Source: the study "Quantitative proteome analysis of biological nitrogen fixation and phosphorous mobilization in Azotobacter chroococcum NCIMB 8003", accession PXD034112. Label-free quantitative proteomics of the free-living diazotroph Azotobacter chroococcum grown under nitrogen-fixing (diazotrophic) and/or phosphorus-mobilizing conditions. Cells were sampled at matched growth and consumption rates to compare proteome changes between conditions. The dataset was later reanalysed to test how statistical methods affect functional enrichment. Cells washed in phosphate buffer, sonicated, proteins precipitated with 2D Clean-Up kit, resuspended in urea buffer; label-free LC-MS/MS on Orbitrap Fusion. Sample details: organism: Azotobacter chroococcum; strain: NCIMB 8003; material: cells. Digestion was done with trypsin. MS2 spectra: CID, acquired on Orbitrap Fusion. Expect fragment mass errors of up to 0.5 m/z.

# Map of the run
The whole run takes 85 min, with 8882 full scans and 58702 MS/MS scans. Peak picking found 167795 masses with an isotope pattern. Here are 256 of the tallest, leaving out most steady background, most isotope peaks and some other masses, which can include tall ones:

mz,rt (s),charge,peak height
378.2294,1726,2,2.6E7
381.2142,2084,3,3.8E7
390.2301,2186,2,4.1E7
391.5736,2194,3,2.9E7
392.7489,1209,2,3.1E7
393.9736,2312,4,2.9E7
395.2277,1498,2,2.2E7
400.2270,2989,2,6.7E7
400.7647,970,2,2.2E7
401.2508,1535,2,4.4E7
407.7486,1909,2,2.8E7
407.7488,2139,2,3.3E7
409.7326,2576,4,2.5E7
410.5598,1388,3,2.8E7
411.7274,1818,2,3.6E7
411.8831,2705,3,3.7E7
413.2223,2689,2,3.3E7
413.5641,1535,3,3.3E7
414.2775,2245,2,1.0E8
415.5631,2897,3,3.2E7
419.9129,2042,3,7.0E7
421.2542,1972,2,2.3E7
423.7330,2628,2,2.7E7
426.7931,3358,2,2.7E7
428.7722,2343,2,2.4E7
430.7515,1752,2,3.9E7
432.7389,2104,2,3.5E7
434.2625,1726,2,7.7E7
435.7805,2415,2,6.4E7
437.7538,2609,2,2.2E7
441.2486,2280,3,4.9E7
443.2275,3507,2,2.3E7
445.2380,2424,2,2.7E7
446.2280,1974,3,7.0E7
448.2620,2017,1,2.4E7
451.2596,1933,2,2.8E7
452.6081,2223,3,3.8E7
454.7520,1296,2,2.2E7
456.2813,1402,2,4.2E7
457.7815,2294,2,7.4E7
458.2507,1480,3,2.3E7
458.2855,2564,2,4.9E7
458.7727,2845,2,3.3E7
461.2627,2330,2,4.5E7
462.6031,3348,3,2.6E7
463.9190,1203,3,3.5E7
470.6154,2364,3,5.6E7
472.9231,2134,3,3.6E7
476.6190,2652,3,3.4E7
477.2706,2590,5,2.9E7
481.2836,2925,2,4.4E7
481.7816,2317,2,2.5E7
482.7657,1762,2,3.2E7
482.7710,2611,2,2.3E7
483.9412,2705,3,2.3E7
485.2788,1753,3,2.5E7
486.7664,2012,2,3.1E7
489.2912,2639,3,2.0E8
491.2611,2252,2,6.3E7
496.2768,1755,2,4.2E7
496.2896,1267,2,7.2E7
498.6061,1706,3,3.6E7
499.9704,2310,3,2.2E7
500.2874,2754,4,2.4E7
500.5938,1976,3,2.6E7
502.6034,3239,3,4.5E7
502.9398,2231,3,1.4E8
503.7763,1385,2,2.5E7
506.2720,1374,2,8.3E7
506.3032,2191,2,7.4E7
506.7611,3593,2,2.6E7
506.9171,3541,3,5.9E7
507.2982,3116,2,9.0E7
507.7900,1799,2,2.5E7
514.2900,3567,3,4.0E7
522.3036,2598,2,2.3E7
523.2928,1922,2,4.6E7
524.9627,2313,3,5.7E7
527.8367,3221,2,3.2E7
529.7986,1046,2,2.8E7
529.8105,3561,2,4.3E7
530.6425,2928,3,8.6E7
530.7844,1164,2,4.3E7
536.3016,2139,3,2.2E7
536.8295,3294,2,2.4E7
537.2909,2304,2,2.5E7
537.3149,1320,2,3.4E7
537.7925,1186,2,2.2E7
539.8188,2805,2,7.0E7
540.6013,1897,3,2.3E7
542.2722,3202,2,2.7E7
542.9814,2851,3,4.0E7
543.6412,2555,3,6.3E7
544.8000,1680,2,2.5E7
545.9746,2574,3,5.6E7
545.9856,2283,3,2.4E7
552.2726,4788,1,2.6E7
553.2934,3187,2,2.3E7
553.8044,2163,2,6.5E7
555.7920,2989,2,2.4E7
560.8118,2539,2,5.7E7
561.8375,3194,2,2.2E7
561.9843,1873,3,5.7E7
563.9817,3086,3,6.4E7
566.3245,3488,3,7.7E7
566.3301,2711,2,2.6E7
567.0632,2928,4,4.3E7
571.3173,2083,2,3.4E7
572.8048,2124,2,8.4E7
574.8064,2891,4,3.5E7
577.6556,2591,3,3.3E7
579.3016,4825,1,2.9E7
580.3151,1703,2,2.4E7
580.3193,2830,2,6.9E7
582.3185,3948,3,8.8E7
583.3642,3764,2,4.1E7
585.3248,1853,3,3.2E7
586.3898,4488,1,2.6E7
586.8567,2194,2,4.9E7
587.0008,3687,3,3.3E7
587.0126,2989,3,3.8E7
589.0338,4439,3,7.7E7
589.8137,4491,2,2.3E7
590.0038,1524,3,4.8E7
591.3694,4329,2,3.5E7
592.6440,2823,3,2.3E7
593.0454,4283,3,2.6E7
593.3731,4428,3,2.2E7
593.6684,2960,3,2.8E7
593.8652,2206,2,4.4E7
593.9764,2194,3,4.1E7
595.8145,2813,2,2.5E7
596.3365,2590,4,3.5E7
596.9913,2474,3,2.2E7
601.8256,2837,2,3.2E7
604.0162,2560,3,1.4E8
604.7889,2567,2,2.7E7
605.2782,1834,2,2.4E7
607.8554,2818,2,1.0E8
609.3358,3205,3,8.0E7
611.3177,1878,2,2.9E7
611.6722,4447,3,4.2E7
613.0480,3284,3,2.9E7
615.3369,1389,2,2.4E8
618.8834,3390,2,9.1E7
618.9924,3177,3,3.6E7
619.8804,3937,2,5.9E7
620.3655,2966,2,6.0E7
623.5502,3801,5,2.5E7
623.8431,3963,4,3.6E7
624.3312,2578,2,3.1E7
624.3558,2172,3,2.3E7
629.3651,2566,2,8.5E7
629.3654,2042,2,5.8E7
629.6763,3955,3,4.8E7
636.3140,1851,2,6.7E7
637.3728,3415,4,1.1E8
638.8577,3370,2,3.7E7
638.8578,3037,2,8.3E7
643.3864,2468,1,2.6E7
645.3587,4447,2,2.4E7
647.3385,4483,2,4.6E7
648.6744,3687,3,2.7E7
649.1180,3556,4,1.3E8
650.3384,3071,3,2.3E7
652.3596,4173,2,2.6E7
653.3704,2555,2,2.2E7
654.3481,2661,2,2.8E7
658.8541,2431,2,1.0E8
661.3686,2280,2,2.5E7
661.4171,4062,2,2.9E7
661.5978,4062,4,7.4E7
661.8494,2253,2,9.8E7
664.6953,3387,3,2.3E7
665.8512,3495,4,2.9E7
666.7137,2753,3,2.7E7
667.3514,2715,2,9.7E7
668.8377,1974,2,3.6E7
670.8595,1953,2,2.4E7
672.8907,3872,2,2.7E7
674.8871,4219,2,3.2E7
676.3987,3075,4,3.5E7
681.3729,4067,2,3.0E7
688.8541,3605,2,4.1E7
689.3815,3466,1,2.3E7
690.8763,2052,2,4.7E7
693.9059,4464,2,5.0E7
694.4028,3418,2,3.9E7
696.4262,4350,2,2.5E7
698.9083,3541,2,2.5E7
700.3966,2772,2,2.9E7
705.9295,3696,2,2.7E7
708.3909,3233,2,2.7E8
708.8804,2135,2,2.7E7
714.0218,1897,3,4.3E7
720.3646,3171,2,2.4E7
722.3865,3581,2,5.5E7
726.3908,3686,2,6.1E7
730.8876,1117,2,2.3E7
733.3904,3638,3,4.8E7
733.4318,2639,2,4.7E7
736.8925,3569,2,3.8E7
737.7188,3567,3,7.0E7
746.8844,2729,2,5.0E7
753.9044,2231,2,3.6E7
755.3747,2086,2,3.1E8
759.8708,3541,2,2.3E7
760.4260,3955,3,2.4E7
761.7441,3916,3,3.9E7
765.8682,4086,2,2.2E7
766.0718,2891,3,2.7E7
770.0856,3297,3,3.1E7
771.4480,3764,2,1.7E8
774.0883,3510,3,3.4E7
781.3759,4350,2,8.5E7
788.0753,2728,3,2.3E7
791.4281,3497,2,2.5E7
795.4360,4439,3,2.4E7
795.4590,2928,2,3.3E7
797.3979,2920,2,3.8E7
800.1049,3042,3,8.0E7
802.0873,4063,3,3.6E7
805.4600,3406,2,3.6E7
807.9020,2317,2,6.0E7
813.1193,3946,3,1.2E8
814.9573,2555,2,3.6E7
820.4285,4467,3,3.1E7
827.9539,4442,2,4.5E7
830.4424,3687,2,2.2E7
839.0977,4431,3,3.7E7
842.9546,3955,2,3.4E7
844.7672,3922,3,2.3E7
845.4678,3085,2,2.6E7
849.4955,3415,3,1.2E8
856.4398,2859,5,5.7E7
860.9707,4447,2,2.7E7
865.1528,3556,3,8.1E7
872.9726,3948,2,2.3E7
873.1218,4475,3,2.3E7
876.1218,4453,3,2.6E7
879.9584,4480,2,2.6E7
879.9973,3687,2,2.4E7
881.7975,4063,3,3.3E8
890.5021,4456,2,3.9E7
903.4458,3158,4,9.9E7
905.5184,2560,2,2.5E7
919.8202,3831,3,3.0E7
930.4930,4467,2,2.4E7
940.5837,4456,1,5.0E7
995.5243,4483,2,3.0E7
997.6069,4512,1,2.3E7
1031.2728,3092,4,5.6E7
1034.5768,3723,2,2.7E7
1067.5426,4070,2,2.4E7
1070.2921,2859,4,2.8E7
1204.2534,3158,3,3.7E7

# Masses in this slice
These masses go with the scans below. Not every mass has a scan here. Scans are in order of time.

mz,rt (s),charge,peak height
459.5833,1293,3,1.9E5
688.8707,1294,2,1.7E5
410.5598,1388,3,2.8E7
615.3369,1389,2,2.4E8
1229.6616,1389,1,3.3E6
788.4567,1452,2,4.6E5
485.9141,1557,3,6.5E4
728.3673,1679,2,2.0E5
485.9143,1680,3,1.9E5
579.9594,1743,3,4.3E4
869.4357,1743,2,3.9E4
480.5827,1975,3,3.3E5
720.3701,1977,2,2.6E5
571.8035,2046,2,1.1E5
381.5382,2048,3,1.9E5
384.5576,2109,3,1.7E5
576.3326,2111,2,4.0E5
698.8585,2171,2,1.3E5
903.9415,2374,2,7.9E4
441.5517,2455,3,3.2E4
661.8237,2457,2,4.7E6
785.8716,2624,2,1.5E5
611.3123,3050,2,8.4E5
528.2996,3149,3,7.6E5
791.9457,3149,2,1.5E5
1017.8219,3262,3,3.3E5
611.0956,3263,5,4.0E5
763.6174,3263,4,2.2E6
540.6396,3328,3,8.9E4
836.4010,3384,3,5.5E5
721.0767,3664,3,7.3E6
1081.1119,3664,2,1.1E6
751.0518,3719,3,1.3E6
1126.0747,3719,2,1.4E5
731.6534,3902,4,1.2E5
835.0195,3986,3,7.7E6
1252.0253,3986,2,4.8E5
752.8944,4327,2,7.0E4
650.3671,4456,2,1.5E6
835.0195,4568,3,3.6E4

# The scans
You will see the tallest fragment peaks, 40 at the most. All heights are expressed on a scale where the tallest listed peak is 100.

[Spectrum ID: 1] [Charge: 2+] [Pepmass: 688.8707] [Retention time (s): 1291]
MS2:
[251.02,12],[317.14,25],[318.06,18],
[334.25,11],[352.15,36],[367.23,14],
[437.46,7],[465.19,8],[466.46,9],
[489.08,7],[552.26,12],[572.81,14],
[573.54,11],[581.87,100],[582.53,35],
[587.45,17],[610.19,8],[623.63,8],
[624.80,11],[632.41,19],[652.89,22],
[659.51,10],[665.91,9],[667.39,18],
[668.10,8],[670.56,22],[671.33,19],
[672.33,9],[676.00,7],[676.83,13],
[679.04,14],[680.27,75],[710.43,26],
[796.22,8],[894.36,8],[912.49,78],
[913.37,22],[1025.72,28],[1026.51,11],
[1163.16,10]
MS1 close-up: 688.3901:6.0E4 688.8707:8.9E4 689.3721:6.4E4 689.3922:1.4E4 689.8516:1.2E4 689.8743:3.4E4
Leading candidate: ITHISDTGGKYGK (very strong, 99%)
Peak identities:
- 334.25: b3-H2O
- 352.15: b3
- 367.23: y3
- 437.46: a4
- 465.19: b4
- 552.26: y5 or b5
- 572.81: y11-H2O 2+
- 581.87: y11 2+
- 587.45: b11 2+
- 623.63: y12-H2O 2+
- 632.41: y12 2+
- 667.39: b6
- 680.27: p-H2O 2+
- 710.43: y7
- 894.36: y9-H2O
- 912.49: y9
- 913.37: y9 isotope

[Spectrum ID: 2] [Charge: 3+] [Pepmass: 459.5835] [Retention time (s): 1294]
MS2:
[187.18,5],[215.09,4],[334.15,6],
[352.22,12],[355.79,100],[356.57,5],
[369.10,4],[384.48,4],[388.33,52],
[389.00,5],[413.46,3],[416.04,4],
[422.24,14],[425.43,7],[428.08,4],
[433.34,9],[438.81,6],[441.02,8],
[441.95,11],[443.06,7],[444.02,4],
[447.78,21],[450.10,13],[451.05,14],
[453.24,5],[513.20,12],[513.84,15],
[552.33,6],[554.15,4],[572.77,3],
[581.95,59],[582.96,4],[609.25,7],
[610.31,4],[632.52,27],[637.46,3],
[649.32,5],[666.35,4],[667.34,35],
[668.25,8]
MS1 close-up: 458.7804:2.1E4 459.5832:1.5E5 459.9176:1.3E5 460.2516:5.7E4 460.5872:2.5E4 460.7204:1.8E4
Same neutral mass as scan 1, in a different charge state and at about the same time. Recurring here: scan 1's b3, b6, y11 2+ and y12 2+.
Leading candidate: ITHISDTGGKYGK (very strong, 99%)
Peak identities:
- 215.09: b2
- 352.22: b3
- 355.79: y7 2+
- 388.33: y11 3+
- 422.24: y12 3+
- 441.95: b9 2+
- 447.78: y9-H2O 2+
- 513.20: y10 2+
- 581.95: y11 2+
- 609.25: y6
- 632.52: y12 2+
- 649.32: b6-H2O
- 667.34: b6
- 668.25: b6 isotope

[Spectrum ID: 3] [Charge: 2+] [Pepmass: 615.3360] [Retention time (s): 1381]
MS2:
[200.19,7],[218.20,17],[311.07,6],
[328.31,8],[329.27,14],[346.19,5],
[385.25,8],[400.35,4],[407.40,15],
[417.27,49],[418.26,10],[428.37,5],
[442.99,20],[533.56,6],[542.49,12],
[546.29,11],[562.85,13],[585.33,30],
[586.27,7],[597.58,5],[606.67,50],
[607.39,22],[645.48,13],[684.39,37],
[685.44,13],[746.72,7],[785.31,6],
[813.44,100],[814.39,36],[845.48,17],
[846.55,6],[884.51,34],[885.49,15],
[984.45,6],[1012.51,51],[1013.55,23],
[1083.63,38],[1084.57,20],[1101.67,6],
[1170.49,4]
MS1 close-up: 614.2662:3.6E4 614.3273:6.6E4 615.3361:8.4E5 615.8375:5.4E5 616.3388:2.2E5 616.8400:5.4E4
Leading candidate: RVEAEVEAQAK (very strong, 99%)
Peak identities:
- 200.19: y2-H2O
- 218.20: y2
- 328.31: y3-H2O
- 329.27: y3-NH3
- 346.19: y3
- 385.25: b3
- 400.35: y4-NH3
- 407.40: b7 2+
- 417.27: y4
- 418.26: y4 isotope
- 428.37: a4
- 442.99: b8 2+
- 542.49: b10 2+
- 546.29: y5
- 585.33: b5
- 586.27: b5 isotope
- 606.67: p-H2O 2+
- 645.48: y6
- 684.39: b6
- 685.44: b6 isotope
- 813.44: b7
- 814.39: b7 isotope
- 845.48: y8
- 846.55: y8 isotope
- 884.51: b8
- 885.49: b8 isotope
- 984.45: a9
- 1012.51: b9
- 1013.55: b9 isotope
- 1083.63: b10
- 1084.57: b10 isotope

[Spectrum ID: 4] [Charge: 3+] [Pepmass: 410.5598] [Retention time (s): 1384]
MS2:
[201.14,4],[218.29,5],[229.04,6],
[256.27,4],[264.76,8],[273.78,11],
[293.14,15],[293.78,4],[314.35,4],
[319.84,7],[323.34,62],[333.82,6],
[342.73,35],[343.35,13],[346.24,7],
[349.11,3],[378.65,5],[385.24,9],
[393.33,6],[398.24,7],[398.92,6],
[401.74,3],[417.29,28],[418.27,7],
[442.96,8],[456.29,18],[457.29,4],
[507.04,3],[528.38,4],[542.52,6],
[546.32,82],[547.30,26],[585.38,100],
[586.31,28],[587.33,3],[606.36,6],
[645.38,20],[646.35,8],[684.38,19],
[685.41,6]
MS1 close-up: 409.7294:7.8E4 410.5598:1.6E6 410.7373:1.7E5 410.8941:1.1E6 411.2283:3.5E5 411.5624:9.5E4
The same neutral mass as scan 3, in a different charge state and at about the same time. The peaks in common include that scan's b5, b6, b8 2+, y2, y3, y4, y5 and y6.
Leading candidate: RVEAEVEAQAK (very strong, 99%)
Peak identities:
- 201.14: y2-NH3
- 218.29: y2
- 256.27: b2
- 273.78: y5 2+
- 293.14: b5 2+
- 323.34: y6 2+
- 342.73: b6 2+
- 346.24: y3
- 385.24: b3
- 417.29: y4
- 418.27: y4 isotope
- 442.96: b8 2+
- 456.29: b4
- 457.29: b4 isotope
- 546.32: y5
- 547.30: y5 isotope
- 585.38: b5
- 586.31: b5 isotope
- 645.38: y6
- 646.35: y6 isotope
- 684.38: b6
- 685.41: b6 isotope

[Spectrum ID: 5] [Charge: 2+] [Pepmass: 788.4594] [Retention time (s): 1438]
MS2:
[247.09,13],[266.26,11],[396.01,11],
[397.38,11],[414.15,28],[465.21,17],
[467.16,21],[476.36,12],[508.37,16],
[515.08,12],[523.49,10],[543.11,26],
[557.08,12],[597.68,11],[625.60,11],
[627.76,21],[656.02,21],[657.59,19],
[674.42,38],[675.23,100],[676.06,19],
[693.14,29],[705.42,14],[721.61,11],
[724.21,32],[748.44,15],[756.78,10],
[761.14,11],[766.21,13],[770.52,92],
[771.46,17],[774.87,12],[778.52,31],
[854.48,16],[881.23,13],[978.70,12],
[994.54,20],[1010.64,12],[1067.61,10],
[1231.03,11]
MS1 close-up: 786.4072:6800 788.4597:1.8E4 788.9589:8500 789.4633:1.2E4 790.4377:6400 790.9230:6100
Leading candidate: not identified

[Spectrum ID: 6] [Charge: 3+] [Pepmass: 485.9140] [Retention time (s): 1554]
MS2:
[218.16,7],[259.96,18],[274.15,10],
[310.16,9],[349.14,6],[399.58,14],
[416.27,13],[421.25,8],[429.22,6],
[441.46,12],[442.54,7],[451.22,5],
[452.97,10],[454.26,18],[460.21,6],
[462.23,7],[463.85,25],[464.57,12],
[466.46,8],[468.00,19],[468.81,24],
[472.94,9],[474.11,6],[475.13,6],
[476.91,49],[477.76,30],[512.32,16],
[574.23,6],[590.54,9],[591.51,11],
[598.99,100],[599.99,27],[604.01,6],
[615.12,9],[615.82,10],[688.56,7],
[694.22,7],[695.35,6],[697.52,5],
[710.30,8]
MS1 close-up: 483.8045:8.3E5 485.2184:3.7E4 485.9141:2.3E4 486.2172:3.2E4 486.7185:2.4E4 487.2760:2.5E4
Leading candidate: MQPM(ox)KQALYSSR (strong, 90%)
Peak identities:
- 259.96: b2
- 349.14: y3
- 416.27: b7 2+
- 463.85: b8-H2O 2+
- 468.00: y8-H2O 2+
- 472.94: b8 2+
- 476.91: y8 2+
- 512.32: y4
- 598.99: y10 2+

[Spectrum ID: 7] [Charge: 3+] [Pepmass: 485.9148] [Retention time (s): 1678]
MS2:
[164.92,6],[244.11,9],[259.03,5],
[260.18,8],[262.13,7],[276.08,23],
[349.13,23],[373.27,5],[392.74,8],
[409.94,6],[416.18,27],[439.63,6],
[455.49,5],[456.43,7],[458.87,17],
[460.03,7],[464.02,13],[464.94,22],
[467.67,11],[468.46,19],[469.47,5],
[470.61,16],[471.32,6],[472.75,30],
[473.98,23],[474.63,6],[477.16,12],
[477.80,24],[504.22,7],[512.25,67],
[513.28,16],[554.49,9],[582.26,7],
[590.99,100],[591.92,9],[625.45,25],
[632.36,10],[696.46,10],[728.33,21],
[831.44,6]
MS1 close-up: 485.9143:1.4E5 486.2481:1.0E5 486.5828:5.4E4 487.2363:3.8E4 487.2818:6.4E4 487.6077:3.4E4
The same precursor as scan 6, but 2 min later. A modification may sit on another residue here, which would move the fragments between the two sites. Shared peaks include scan 6's b7 2+, b8 2+, y3, y4 and y8 2+.
Leading candidate: M(ox)QPMKQALYSSR (very strong, 99%)
Peak identities:
- 244.11: y2-H2O
- 259.03: b2-NH3
- 262.13: y2
- 276.08: b2
- 349.13: y3
- 373.27: b3
- 416.18: b7 2+
- 464.02: b8-H2O 2+
- 472.75: b8 2+
- 477.16: y8 2+
- 504.22: b4
- 512.25: y4
- 513.28: y4 isotope
- 554.49: b9 2+
- 590.99: y10 2+
- 625.45: y5
- 632.36: b5
- 696.46: y6
- 831.44: b7

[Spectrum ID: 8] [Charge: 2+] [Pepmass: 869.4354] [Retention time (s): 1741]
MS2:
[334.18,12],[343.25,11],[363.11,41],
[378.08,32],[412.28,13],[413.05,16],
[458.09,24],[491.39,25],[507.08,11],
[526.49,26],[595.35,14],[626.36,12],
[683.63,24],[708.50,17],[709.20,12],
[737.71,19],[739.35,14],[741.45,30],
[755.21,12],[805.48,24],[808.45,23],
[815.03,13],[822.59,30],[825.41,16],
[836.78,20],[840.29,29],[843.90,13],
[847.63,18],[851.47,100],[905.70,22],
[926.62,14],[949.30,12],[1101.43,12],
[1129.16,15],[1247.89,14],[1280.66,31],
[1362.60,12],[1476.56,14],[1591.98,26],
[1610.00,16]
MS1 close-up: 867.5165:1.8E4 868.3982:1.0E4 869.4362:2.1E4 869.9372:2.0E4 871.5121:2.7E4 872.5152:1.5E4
Leading candidate: TRAEPQADGSYAISGSK (strong, 90%)
Peak identities:
- 378.08: y4
- 458.09: b4
- 491.39: y5
- 683.63: b6
- 708.50: y7-NH3
- 851.47: b8-H2O
- 926.62: b9
- 1247.89: b12
- 1280.66: y13
- 1591.98: b16

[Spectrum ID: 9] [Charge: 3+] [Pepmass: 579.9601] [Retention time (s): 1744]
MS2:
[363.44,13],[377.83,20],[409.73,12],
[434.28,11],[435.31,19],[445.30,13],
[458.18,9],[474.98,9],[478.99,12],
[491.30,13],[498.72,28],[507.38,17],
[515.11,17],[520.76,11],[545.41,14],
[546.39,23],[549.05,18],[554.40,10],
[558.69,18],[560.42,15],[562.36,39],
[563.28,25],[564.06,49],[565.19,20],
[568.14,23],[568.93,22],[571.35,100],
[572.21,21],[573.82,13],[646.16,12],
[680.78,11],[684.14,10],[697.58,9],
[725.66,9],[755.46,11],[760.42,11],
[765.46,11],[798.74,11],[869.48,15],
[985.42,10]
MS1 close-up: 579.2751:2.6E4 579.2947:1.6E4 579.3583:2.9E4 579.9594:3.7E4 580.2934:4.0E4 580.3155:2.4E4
Leading candidate: TRAEPQADGSYAISGSK (strong, 90%)
Peak identities:
- 363.44: y7 2+
- 377.83: b7 2+
- 435.31: y9 2+ or b8 2+
- 458.18: b4
- 491.30: y5
- 507.38: b10 2+
- 562.36: y6
- 680.78: b13 2+
- 869.48: y9 or b8

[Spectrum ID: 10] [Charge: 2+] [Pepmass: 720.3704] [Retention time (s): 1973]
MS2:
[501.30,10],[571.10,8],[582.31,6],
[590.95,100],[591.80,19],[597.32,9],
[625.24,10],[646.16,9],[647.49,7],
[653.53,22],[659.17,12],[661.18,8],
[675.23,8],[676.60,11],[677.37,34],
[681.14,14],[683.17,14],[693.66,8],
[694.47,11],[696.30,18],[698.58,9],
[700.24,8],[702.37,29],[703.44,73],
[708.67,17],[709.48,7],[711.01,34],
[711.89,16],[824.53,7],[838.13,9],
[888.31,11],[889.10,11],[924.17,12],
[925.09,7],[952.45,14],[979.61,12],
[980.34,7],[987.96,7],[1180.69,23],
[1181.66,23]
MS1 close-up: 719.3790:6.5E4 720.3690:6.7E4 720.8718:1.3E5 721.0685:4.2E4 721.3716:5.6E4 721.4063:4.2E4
Relative to scan 7, this peptide measures about 16.00 Da lighter. Shared peaks include scan 7's y5, y6 and y10 2+.
Leading candidate: MQPMKQALYSSR (strong, 90%)
Peak identities:
- 590.95: y10 2+
- 625.24: y5
- 696.30: y6
- 711.01: p-H2O 2+
- 824.53: y7
- 952.45: y8
- 1180.69: y10

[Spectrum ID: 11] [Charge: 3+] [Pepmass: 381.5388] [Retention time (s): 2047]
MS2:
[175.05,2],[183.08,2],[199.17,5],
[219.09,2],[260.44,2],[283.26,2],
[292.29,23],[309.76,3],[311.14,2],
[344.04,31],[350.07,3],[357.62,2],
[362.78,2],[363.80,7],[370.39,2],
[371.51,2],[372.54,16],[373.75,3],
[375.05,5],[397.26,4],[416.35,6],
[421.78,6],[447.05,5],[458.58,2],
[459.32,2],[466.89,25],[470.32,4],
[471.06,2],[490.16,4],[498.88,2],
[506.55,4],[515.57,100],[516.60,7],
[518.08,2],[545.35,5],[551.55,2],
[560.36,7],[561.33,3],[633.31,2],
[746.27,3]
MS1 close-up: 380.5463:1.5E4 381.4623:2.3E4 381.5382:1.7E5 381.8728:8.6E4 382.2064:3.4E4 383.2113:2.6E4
Leading candidate: LPAYDADIHK (very strong, 98%)
Peak identities:
- 183.08: a2
- 292.29: y5 2+
- 344.04: y9 3+
- 397.26: y3
- 466.89: y8 2+
- 498.88: b9 2+
- 515.57: y9 2+
- 560.36: b5
- 561.33: b5 isotope
- 746.27: b7

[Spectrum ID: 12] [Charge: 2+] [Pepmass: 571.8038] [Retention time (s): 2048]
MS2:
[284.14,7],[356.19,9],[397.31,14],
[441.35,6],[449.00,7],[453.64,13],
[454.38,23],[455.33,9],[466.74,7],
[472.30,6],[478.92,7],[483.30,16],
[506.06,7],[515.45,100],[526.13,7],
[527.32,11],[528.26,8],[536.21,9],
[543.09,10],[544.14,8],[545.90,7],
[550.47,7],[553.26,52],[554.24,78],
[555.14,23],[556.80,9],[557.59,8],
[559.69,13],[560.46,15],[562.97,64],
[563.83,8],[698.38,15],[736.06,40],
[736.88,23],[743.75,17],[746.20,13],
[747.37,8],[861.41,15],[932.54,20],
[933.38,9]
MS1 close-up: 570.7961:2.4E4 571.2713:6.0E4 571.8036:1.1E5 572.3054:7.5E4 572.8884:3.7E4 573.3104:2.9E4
Same neutral mass as scan 11, at another charge and at about the same time. The peaks in common include scan 11's y3, y8 2+ and y9 2+.
Leading candidate: LPAYDADIHK (very strong, 99%)
Peak identities:
- 284.14: y2
- 397.31: y3
- 466.74: y8 2+
- 515.45: y9 2+
- 562.97: p-H2O 2+
- 698.38: y6
- 861.41: y7
- 932.54: y8
- 933.38: y8 isotope

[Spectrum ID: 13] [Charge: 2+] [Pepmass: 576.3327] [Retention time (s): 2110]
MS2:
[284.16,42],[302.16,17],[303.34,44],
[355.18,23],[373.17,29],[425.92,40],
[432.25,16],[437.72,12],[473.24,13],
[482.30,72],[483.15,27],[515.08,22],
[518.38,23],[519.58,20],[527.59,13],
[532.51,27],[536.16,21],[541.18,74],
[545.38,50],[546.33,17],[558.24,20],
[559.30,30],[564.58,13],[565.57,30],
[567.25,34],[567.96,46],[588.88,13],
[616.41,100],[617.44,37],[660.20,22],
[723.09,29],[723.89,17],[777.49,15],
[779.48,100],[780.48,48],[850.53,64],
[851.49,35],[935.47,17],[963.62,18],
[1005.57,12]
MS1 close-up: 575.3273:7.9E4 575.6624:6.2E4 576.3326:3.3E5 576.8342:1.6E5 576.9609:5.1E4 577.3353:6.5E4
Leading candidate: STLAYALERK (very strong, 99%)
Peak identities:
- 284.16: b3-H2O
- 302.16: b3
- 303.34: y2
- 355.18: b4-H2O
- 373.17: b4
- 425.92: y7 2+
- 432.25: y3
- 482.30: y8 2+
- 518.38: b5-H2O
- 536.16: b5
- 545.38: y4
- 546.33: y4 isotope
- 567.25: p-H2O 2+
- 616.41: y5
- 617.44: y5 isotope
- 779.48: y6
- 780.48: y6 isotope
- 850.53: y7
- 851.49: y7 isotope
- 963.62: y8
- 1005.57: b9

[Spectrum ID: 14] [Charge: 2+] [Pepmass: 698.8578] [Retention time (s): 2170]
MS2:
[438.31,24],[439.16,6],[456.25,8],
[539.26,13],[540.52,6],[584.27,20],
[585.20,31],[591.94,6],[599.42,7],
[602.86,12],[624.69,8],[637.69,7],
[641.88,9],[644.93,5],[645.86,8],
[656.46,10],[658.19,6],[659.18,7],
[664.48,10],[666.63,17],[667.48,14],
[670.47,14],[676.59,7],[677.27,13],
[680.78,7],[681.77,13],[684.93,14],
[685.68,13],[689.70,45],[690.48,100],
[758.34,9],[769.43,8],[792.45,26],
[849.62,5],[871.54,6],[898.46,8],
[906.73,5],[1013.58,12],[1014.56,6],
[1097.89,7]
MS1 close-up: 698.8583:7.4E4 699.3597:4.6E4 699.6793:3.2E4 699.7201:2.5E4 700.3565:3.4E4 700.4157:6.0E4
Leading candidate: QAAIDEVMTPHGK (very strong, 99%)
Peak identities:
- 438.31: y4
- 439.16: y4 isotope
- 539.26: y5
- 599.42: y11 2+
- 670.47: y6
- 689.70: p-H2O 2+
- 769.43: y7
- 898.46: y8
- 1013.58: y9
- 1014.56: y9 isotope

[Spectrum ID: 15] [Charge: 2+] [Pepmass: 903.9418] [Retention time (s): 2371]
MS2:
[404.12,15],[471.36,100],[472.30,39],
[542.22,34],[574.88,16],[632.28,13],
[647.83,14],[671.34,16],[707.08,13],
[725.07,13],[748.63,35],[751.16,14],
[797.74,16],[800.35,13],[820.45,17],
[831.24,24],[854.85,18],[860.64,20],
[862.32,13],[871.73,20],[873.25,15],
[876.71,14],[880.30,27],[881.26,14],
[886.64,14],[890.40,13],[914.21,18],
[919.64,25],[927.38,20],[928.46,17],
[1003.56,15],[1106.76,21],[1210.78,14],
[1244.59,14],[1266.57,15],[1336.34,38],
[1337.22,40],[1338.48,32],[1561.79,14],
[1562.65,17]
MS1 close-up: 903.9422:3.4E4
Leading candidate: ESFEATSQGAEQAPQVK (strong, 90%)
Peak identities:
- 471.36: y4
- 472.30: y4 isotope
- 542.22: y5
- 862.32: b8-H2O
- 880.30: b8
- 881.26: b8 isotope
- 927.38: y9
- 1336.34: b13

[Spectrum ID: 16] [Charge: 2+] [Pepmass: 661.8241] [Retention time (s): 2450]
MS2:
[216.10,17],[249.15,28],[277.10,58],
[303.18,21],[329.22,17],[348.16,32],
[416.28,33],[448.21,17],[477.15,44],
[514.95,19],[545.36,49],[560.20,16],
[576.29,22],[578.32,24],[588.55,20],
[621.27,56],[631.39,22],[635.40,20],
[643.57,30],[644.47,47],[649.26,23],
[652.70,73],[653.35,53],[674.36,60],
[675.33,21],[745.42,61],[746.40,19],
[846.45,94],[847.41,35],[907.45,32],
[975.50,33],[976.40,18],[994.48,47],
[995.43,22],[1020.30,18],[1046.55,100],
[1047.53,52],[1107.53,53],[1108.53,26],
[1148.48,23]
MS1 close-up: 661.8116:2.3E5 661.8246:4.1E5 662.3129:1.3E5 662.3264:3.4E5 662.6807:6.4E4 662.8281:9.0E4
Leading candidate: FEAETAEELQR (very strong, 99%)
Peak identities:
- 249.15: a2
- 277.10: b2
- 303.18: y2
- 348.16: b3
- 416.28: y3
- 477.15: b4
- 514.95: y9-H2O 2+
- 545.36: y4
- 560.20: b5-H2O
- 578.32: b5
- 588.55: y10 2+
- 631.39: b6-H2O
- 649.26: b6
- 652.70: p-H2O 2+
- 674.36: y5
- 675.33: y5 isotope
- 745.42: y6
- 746.40: y6 isotope
- 846.45: y7
- 847.41: y7 isotope
- 907.45: b8
- 975.50: y8
- 976.40: y8 isotope
- 1046.55: y9
- 1047.53: y9 isotope
- 1148.48: b10

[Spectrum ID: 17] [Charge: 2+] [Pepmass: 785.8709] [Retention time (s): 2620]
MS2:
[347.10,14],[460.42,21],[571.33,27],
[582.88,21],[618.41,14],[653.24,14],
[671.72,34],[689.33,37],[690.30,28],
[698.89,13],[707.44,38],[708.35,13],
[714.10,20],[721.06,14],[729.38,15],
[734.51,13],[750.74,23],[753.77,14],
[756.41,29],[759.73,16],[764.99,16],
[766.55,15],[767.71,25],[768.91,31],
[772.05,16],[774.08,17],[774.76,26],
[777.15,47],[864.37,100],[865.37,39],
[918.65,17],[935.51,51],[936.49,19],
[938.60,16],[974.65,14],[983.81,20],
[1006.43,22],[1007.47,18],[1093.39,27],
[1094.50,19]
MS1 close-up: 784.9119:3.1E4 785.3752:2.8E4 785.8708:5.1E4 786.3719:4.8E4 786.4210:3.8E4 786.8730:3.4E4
Leading candidate: NYSLSAAPNGEEYR (strong, 90%)
Peak identities:
- 347.10: b3-H2O
- 460.42: b4-H2O
- 618.41: b6-H2O
- 653.24: y5
- 689.33: b7-H2O
- 707.44: b7
- 708.35: b7 isotope
- 777.15: p-H2O 2+
- 864.37: y7
- 865.37: y7 isotope
- 918.65: b9
- 935.51: y8
- 936.49: y8 isotope
- 1006.43: y9
- 1007.47: y9 isotope
- 1093.39: y10
- 1094.50: y10 isotope

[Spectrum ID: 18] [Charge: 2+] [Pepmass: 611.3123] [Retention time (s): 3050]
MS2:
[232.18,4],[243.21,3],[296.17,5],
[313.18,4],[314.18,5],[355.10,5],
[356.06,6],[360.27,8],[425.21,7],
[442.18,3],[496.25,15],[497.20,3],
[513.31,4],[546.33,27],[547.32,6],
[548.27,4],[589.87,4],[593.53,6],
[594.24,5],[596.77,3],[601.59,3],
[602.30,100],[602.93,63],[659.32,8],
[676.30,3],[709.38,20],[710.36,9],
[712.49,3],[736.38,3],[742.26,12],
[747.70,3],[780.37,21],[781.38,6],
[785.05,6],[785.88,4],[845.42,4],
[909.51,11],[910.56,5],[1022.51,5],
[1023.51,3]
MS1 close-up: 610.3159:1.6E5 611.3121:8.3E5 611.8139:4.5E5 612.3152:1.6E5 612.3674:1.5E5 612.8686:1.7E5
Leading candidate: QALEAYWQGR (very strong, 99%)
Peak identities:
- 232.18: y2
- 296.17: b3-NH3
- 313.18: b3
- 360.27: y3
- 425.21: b4-NH3
- 442.18: b4
- 496.25: b5-NH3
- 497.20: b5-NH3 isotope
- 513.31: b5
- 546.33: y4
- 602.30: p-H2O 2+
- 659.32: b6-NH3
- 676.30: b6
- 709.38: y5
- 710.36: y5 isotope
- 780.37: y6
- 781.38: y6 isotope
- 845.42: b7-NH3
- 909.51: y7
- 910.56: y7 isotope
- 1022.51: y8
- 1023.51: y8 isotope

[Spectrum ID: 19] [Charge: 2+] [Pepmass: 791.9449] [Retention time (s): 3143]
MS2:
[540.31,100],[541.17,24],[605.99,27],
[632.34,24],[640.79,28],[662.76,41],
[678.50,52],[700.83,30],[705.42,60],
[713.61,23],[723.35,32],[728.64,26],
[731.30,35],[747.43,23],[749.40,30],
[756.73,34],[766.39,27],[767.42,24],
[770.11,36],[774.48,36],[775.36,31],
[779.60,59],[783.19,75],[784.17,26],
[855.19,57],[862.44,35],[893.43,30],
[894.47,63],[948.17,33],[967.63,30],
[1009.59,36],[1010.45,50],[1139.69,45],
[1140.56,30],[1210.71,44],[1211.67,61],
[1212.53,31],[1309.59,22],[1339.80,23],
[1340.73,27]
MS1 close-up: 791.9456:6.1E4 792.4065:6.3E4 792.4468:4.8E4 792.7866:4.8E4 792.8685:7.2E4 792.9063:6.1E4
Leading candidate: MQLPAELRAEVTPK (very strong, 99%)
Peak identities:
- 605.99: y11 2+
- 766.39: b7-NH3
- 783.19: p-H2O 2+
- 1010.45: b9
- 1139.69: b10
- 1140.56: b10 isotope
- 1210.71: y11
- 1339.80: b12

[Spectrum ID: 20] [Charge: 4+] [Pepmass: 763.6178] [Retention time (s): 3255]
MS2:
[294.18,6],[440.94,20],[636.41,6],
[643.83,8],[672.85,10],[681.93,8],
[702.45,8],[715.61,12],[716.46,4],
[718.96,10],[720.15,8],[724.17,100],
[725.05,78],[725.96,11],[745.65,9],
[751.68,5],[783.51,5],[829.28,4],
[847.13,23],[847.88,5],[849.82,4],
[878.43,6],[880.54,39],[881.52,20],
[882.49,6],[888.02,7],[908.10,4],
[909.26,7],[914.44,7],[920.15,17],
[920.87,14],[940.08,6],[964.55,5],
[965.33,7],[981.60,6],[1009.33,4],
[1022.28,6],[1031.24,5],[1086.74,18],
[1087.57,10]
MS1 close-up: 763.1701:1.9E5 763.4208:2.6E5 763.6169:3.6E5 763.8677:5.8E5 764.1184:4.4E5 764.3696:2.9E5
Leading candidate: GVHPDNEEIVDERHADDNEPFSALAFK (very strong, 99%)
Peak identities:
- 440.94: y8 2+
- 636.41: y6
- 643.83: b17 3+
- 745.65: b13 2+
- 783.51: y7
- 878.43: b8
- 880.54: y8
- 881.52: y8 isotope
- 920.15: y24 3+ or b25 3+
- 981.60: y17 2+
- 1031.24: y18 2+
- 1086.74: b19 2+

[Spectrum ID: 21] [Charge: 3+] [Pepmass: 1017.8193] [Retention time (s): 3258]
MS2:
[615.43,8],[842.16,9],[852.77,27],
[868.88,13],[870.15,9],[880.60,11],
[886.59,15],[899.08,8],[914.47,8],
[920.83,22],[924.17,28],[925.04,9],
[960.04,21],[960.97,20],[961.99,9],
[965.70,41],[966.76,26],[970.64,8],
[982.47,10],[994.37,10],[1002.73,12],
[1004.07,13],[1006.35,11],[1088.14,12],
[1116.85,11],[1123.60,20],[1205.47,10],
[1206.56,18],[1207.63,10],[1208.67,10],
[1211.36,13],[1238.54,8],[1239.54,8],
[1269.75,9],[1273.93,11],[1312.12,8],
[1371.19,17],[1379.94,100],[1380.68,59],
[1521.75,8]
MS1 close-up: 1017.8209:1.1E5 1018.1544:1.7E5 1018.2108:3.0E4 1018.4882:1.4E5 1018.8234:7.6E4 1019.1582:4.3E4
Leading candidate: GVHPDNEEIVDERHADDNEPFSALAFK (strong, 90%)
Peak identities:
- 880.60: y8
- 924.17: y16 2+
- 1123.60: y10
- 1205.47: b11
- 1238.54: y11
- 1273.93: y22 2+
- 1379.94: y24 2+ or b25 2+

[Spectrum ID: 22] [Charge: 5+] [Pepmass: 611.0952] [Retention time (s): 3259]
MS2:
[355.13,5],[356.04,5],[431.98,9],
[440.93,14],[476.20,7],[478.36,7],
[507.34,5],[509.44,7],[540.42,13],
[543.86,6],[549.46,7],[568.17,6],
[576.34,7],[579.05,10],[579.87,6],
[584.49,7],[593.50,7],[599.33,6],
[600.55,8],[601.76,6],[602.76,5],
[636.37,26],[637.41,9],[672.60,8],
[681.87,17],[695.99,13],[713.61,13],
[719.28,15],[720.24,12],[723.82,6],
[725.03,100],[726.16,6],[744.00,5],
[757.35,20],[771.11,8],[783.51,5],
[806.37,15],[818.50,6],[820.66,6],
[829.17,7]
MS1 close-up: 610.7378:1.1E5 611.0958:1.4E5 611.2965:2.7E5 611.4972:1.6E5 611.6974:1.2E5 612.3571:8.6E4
The same neutral mass as scan 20, in a different charge state and at about the same time. Shared peaks include that scan's y6, y7 and y8 2+.
Leading candidate: GVHPDNEEIVDERHADDNEPFSALAFK (weak, 60%)
Peak identities:
- 440.93: y8 2+
- 478.36: y4
- 549.46: y5
- 636.37: y6
- 637.41: y6 isotope
- 681.87: b18 3+ or y18-H2O 3+
- 725.03: b19 3+
- 757.35: b20 3+
- 783.51: y7

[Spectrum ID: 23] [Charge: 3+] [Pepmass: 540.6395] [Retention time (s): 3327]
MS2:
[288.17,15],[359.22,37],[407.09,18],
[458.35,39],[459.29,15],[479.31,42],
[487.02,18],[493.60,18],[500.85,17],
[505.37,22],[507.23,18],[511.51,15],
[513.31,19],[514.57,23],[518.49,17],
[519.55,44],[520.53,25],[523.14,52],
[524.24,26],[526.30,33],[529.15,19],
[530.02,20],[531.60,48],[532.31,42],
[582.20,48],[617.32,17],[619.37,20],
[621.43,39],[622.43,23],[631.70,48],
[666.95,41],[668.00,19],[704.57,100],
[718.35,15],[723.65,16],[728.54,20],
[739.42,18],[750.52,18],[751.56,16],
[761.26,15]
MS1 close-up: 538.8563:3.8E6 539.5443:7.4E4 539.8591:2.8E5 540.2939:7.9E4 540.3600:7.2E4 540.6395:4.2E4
Leading candidate: KGIITPEMEYVAIR (very strong, 99%)
Peak identities:
- 288.17: y2
- 359.22: y3
- 458.35: y4
- 459.29: y4 isotope
- 513.31: b5
- 582.20: b10 2+
- 621.43: y5
- 631.70: b11 2+
- 666.95: b12 2+
- 718.35: y12 2+
- 723.65: b13 2+
- 739.42: b7
- 750.52: y6

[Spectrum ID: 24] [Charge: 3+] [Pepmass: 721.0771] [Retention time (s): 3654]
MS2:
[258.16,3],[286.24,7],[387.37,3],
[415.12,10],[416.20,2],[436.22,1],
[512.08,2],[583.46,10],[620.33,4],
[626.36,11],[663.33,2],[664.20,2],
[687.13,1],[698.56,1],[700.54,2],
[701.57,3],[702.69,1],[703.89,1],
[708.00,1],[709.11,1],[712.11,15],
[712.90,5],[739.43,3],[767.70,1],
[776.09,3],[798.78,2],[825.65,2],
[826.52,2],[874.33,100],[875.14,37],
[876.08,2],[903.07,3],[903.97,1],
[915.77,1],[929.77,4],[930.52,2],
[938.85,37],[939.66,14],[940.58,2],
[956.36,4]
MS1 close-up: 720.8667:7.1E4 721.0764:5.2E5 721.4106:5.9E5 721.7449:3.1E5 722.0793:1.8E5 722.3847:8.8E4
Leading candidate: DGIEPVQPGSVGPLKQIEAVK (strong, 90%)
Peak identities:
- 258.16: a3
- 286.24: b3
- 415.12: b4
- 416.20: b4 isotope
- 583.46: y17 3+ or a6
- 712.11: y14 2+
- 739.43: b7
- 776.09: y15 2+
- 874.33: y17 2+
- 929.77: y18-H2O 2+
- 938.85: y18 2+

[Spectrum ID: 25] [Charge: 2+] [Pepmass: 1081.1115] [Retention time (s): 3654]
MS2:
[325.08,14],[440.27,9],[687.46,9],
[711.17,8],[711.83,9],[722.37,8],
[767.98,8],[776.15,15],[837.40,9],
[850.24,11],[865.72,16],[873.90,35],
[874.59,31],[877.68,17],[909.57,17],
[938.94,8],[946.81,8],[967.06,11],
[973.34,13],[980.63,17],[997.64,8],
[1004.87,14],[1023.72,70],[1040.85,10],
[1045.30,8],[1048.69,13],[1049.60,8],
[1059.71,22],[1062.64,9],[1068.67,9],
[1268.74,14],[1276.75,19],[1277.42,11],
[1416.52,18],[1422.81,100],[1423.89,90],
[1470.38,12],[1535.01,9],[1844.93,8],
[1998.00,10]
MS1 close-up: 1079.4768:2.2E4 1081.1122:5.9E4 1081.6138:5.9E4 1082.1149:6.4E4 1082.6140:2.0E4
The same neutral mass as scan 24, at another charge and at about the same time. The peaks in common include that scan's y14 2+, y15 2+, y17 2+ and y18 2+.
Leading candidate: DGIEPVQPGSVGPLKQIEAVK (strong, 90%)
Peak identities:
- 687.46: y6
- 711.17: a7
- 711.83: y14 2+
- 722.37: b7-NH3
- 776.15: y15 2+
- 873.90: y17 2+
- 938.94: y18 2+
- 980.63: b10
- 1023.72: y20 2+
- 1062.64: b11-NH3
- 1268.74: y12
- 1422.81: y14
- 1423.89: y14 isotope
- 1844.93: b18
- 1998.00: b20-NH3

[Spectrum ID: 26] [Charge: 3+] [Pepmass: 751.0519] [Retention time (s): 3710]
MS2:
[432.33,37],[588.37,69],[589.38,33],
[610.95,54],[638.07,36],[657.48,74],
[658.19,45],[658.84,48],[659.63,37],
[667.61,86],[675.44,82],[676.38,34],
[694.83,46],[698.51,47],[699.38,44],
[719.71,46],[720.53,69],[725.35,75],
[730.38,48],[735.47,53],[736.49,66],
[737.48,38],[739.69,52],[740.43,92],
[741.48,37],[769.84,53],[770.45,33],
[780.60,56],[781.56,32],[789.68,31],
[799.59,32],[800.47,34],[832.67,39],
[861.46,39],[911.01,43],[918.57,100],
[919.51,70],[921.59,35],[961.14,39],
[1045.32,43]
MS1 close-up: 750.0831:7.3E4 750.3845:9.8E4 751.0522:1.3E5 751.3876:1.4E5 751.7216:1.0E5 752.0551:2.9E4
Leading candidate: LHWNQTPDEVLGDASGVTGVR (strong, 90%)
Peak identities:
- 432.33: y4
- 588.37: y6
- 589.38: y6 isotope
- 610.95: b10 2+
- 667.61: b11 2+
- 675.44: y7
- 676.38: y7 isotope
- 736.49: y15 2+
- 832.67: b15 2+
- 861.46: y9
- 918.57: y10
- 919.51: y10 isotope
- 961.14: b18 2+

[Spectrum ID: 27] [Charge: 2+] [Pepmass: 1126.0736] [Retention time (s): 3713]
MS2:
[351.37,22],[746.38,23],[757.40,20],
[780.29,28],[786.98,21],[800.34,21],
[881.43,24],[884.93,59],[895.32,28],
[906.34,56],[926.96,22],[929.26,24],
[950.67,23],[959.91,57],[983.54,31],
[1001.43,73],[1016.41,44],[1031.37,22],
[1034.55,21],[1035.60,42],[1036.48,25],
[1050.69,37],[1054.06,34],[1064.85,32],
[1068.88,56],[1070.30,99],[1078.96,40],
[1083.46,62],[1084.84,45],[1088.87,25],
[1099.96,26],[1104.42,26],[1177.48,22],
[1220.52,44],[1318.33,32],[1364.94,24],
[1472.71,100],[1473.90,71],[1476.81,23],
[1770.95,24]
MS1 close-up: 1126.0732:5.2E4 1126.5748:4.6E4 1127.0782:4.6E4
Leading candidate: LHWNQTPDEVLGDASGVTGVR (strong, 90%)
Peak identities:
- 746.38: y8
- 780.29: b6
- 786.98: y16 2+
- 1001.43: y19 2+
- 1031.37: y11
- 1104.42: b9-NH3
- 1220.52: b10

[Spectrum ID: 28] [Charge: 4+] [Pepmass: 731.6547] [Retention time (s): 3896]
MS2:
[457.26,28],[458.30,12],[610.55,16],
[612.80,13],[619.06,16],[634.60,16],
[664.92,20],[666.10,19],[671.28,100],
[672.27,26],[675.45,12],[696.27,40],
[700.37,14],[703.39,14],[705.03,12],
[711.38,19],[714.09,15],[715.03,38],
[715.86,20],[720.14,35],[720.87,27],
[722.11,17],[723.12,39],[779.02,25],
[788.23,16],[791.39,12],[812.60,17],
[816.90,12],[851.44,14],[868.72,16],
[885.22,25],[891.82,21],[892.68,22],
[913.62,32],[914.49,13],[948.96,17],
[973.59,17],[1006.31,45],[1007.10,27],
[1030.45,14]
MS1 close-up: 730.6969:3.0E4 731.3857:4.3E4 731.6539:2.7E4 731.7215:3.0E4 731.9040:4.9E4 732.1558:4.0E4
Leading candidate: RVNLDTITPEEVQSWKPGETVLLNGK (weak, 45%) or RVNLDTLTPEEVQSWKPGETVLLNGK (weak, 45%)
Peak identities, assuming the first:
- 457.26: b8 2+
- 671.28: y18 3+ or y12 2+
- 705.03: y19 3+
- 715.03: y13 2+
- 779.02: y14 2+
- 812.60: b7
- 885.22: b15 2+
- 913.62: b8
- 914.49: b8 isotope
- 1006.31: y18 2+

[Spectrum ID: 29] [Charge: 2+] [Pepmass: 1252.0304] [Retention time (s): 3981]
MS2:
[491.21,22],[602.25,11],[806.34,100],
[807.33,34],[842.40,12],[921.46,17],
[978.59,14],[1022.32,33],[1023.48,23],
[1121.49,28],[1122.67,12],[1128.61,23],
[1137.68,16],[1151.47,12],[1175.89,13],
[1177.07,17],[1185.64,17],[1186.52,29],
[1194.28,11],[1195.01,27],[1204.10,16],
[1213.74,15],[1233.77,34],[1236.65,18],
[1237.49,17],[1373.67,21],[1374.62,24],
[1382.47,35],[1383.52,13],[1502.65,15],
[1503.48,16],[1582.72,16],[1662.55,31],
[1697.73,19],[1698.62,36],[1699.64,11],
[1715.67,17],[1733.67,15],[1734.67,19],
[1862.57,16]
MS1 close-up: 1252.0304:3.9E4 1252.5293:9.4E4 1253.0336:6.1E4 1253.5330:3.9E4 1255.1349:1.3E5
Leading candidate: DSGFSFEAC(cam)EHDVTDWESTQR (very strong, 99%)
Peak identities:
- 491.21: y4
- 602.25: y5-H2O
- 806.34: y6
- 807.33: y6 isotope
- 921.46: y7
- 1022.32: y8
- 1023.48: y8 isotope
- 1121.49: y9
- 1151.47: y19 2+
- 1185.64: y20-H2O 2+
- 1236.65: y10
- 1237.49: y10 isotope
- 1373.67: y11
- 1382.47: b12
- 1383.52: b12 isotope
- 1502.65: y12
- 1503.48: y12 isotope
- 1582.72: b14
- 1662.55: y13
- 1697.73: b15
- 1715.67: y14-H2O
- 1733.67: y14
- 1734.67: y14 isotope
- 1862.57: y15

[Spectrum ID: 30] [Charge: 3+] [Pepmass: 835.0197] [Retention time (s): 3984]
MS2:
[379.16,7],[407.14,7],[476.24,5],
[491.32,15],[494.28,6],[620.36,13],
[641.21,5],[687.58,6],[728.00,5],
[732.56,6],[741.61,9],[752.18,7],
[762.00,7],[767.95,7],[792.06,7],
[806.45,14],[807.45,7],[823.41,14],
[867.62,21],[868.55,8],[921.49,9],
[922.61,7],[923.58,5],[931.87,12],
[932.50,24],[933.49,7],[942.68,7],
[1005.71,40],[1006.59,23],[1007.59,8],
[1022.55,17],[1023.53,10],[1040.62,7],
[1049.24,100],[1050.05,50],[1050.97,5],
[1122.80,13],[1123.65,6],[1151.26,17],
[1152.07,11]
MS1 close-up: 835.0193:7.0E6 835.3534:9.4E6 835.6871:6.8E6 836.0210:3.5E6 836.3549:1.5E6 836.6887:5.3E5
The same neutral mass as scan 29, in a different charge state and at about the same time. The peaks in common include that scan's y4, y6, y7, y8 and y19 2+.
Leading candidate: DSGFSFEAC(cam)EHDVTDWESTQR (very strong, 99%)
Peak identities:
- 407.14: b4
- 476.24: b5-H2O
- 491.32: y4
- 494.28: b5
- 620.36: y5
- 641.21: b6
- 687.58: y11 2+
- 741.61: b13 2+
- 792.06: b14 2+
- 806.45: y6
- 807.45: y6 isotope
- 867.62: y14 2+
- 921.49: y7
- 922.61: y7 isotope
- 931.87: y15 2+
- 942.68: b16 2+
- 1005.71: y16 2+
- 1022.55: y8
- 1023.53: y8 isotope
- 1049.24: y17 2+
- 1122.80: y18 2+
- 1151.26: y19 2+

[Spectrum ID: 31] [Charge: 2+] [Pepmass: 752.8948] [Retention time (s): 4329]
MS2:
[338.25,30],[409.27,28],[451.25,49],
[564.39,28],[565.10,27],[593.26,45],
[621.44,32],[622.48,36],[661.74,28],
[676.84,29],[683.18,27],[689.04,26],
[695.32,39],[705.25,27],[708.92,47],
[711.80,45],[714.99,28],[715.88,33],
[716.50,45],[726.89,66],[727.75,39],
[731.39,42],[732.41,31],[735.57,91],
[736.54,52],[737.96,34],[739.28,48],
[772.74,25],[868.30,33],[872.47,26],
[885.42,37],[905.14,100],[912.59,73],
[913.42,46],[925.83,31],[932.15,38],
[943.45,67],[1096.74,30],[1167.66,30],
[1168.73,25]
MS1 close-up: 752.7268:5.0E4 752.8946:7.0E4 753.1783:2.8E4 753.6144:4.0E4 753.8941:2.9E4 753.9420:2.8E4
Leading candidate: NYMALYGAGLLYR (very strong, 99%)
Peak identities:
- 338.25: y2
- 409.27: b3
- 451.25: y3
- 564.39: y4
- 565.10: a5
- 593.26: b5
- 621.44: y5
- 912.59: y8
- 913.42: y8 isotope
- 1096.74: y10
- 1167.66: b11
- 1168.73: b11 isotope

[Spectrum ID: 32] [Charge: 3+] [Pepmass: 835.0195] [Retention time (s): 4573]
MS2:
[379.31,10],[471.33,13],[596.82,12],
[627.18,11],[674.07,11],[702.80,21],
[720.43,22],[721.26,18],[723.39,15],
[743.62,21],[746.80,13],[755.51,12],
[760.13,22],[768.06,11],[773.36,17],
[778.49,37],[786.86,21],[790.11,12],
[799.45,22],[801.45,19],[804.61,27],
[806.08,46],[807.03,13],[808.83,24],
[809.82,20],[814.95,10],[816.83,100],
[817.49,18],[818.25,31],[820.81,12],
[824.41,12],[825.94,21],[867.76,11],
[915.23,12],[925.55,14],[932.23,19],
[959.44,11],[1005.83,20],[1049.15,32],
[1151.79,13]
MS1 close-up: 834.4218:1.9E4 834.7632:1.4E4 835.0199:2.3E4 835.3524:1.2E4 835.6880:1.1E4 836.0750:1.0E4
The same precursor as scan 30, but 10 min later. Recurring here: scan 30's y6, y14 2+, y15 2+, y16 2+ and y17 2+.
Leading candidate: DSGFSFEAC(cam)EHDVTDWESTQR (strong, 90%)
Peak identities:
- 806.08: y6
- 807.03: y6 isotope
- 867.76: y14 2+
- 932.23: y15 2+
- 1005.83: y16 2+
- 1049.15: y17 2+

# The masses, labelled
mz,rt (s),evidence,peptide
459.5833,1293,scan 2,ITHISDTGGKYGK
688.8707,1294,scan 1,ITHISDTGGKYGK
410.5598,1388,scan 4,RVEAEVEAQAK
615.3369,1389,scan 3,RVEAEVEAQAK
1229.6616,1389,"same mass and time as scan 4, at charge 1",RVEAEVEAQAK
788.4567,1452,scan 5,not assigned
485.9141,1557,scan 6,MQPM(ox)KQALYSSR
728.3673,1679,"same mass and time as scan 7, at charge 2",M(ox)QPMKQALYSSR
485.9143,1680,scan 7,M(ox)QPMKQALYSSR
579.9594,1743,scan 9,TRAEPQADGSYAISGSK
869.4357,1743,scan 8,TRAEPQADGSYAISGSK
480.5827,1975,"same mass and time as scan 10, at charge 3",MQPMKQALYSSR
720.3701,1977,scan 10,MQPMKQALYSSR
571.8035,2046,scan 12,LPAYDADIHK
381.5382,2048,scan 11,LPAYDADIHK
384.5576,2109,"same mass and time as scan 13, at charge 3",STLAYALERK
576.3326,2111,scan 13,STLAYALERK
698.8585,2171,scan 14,QAAIDEVMTPHGK
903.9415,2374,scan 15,ESFEATSQGAEQAPQVK
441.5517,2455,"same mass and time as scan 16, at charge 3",FEAETAEELQR
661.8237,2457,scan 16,FEAETAEELQR
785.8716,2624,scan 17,NYSLSAAPNGEEYR
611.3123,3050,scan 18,QALEAYWQGR
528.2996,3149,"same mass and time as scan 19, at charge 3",MQLPAELRAEVTPK
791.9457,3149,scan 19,MQLPAELRAEVTPK
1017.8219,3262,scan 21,GVHPDNEEIVDERHADDNEPFSALAFK
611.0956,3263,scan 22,GVHPDNEEIVDERHADDNEPFSALAFK (uncertain)
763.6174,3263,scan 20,GVHPDNEEIVDERHADDNEPFSALAFK
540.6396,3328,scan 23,KGIITPEMEYVAIR
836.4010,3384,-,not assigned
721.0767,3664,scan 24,DGIEPVQPGSVGPLKQIEAVK
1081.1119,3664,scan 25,DGIEPVQPGSVGPLKQIEAVK
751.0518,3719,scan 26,LHWNQTPDEVLGDASGVTGVR
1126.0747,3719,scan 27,LHWNQTPDEVLGDASGVTGVR
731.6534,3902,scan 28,RVNLDTITPEEVQSWKPGETVLLNGK (I or L uncertain)
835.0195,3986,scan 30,DSGFSFEAC(cam)EHDVTDWESTQR
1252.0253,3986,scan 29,DSGFSFEAC(cam)EHDVTDWESTQR
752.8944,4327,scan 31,NYMALYGAGLLYR
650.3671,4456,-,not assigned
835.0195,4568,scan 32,DSGFSFEAC(cam)EHDVTDWESTQR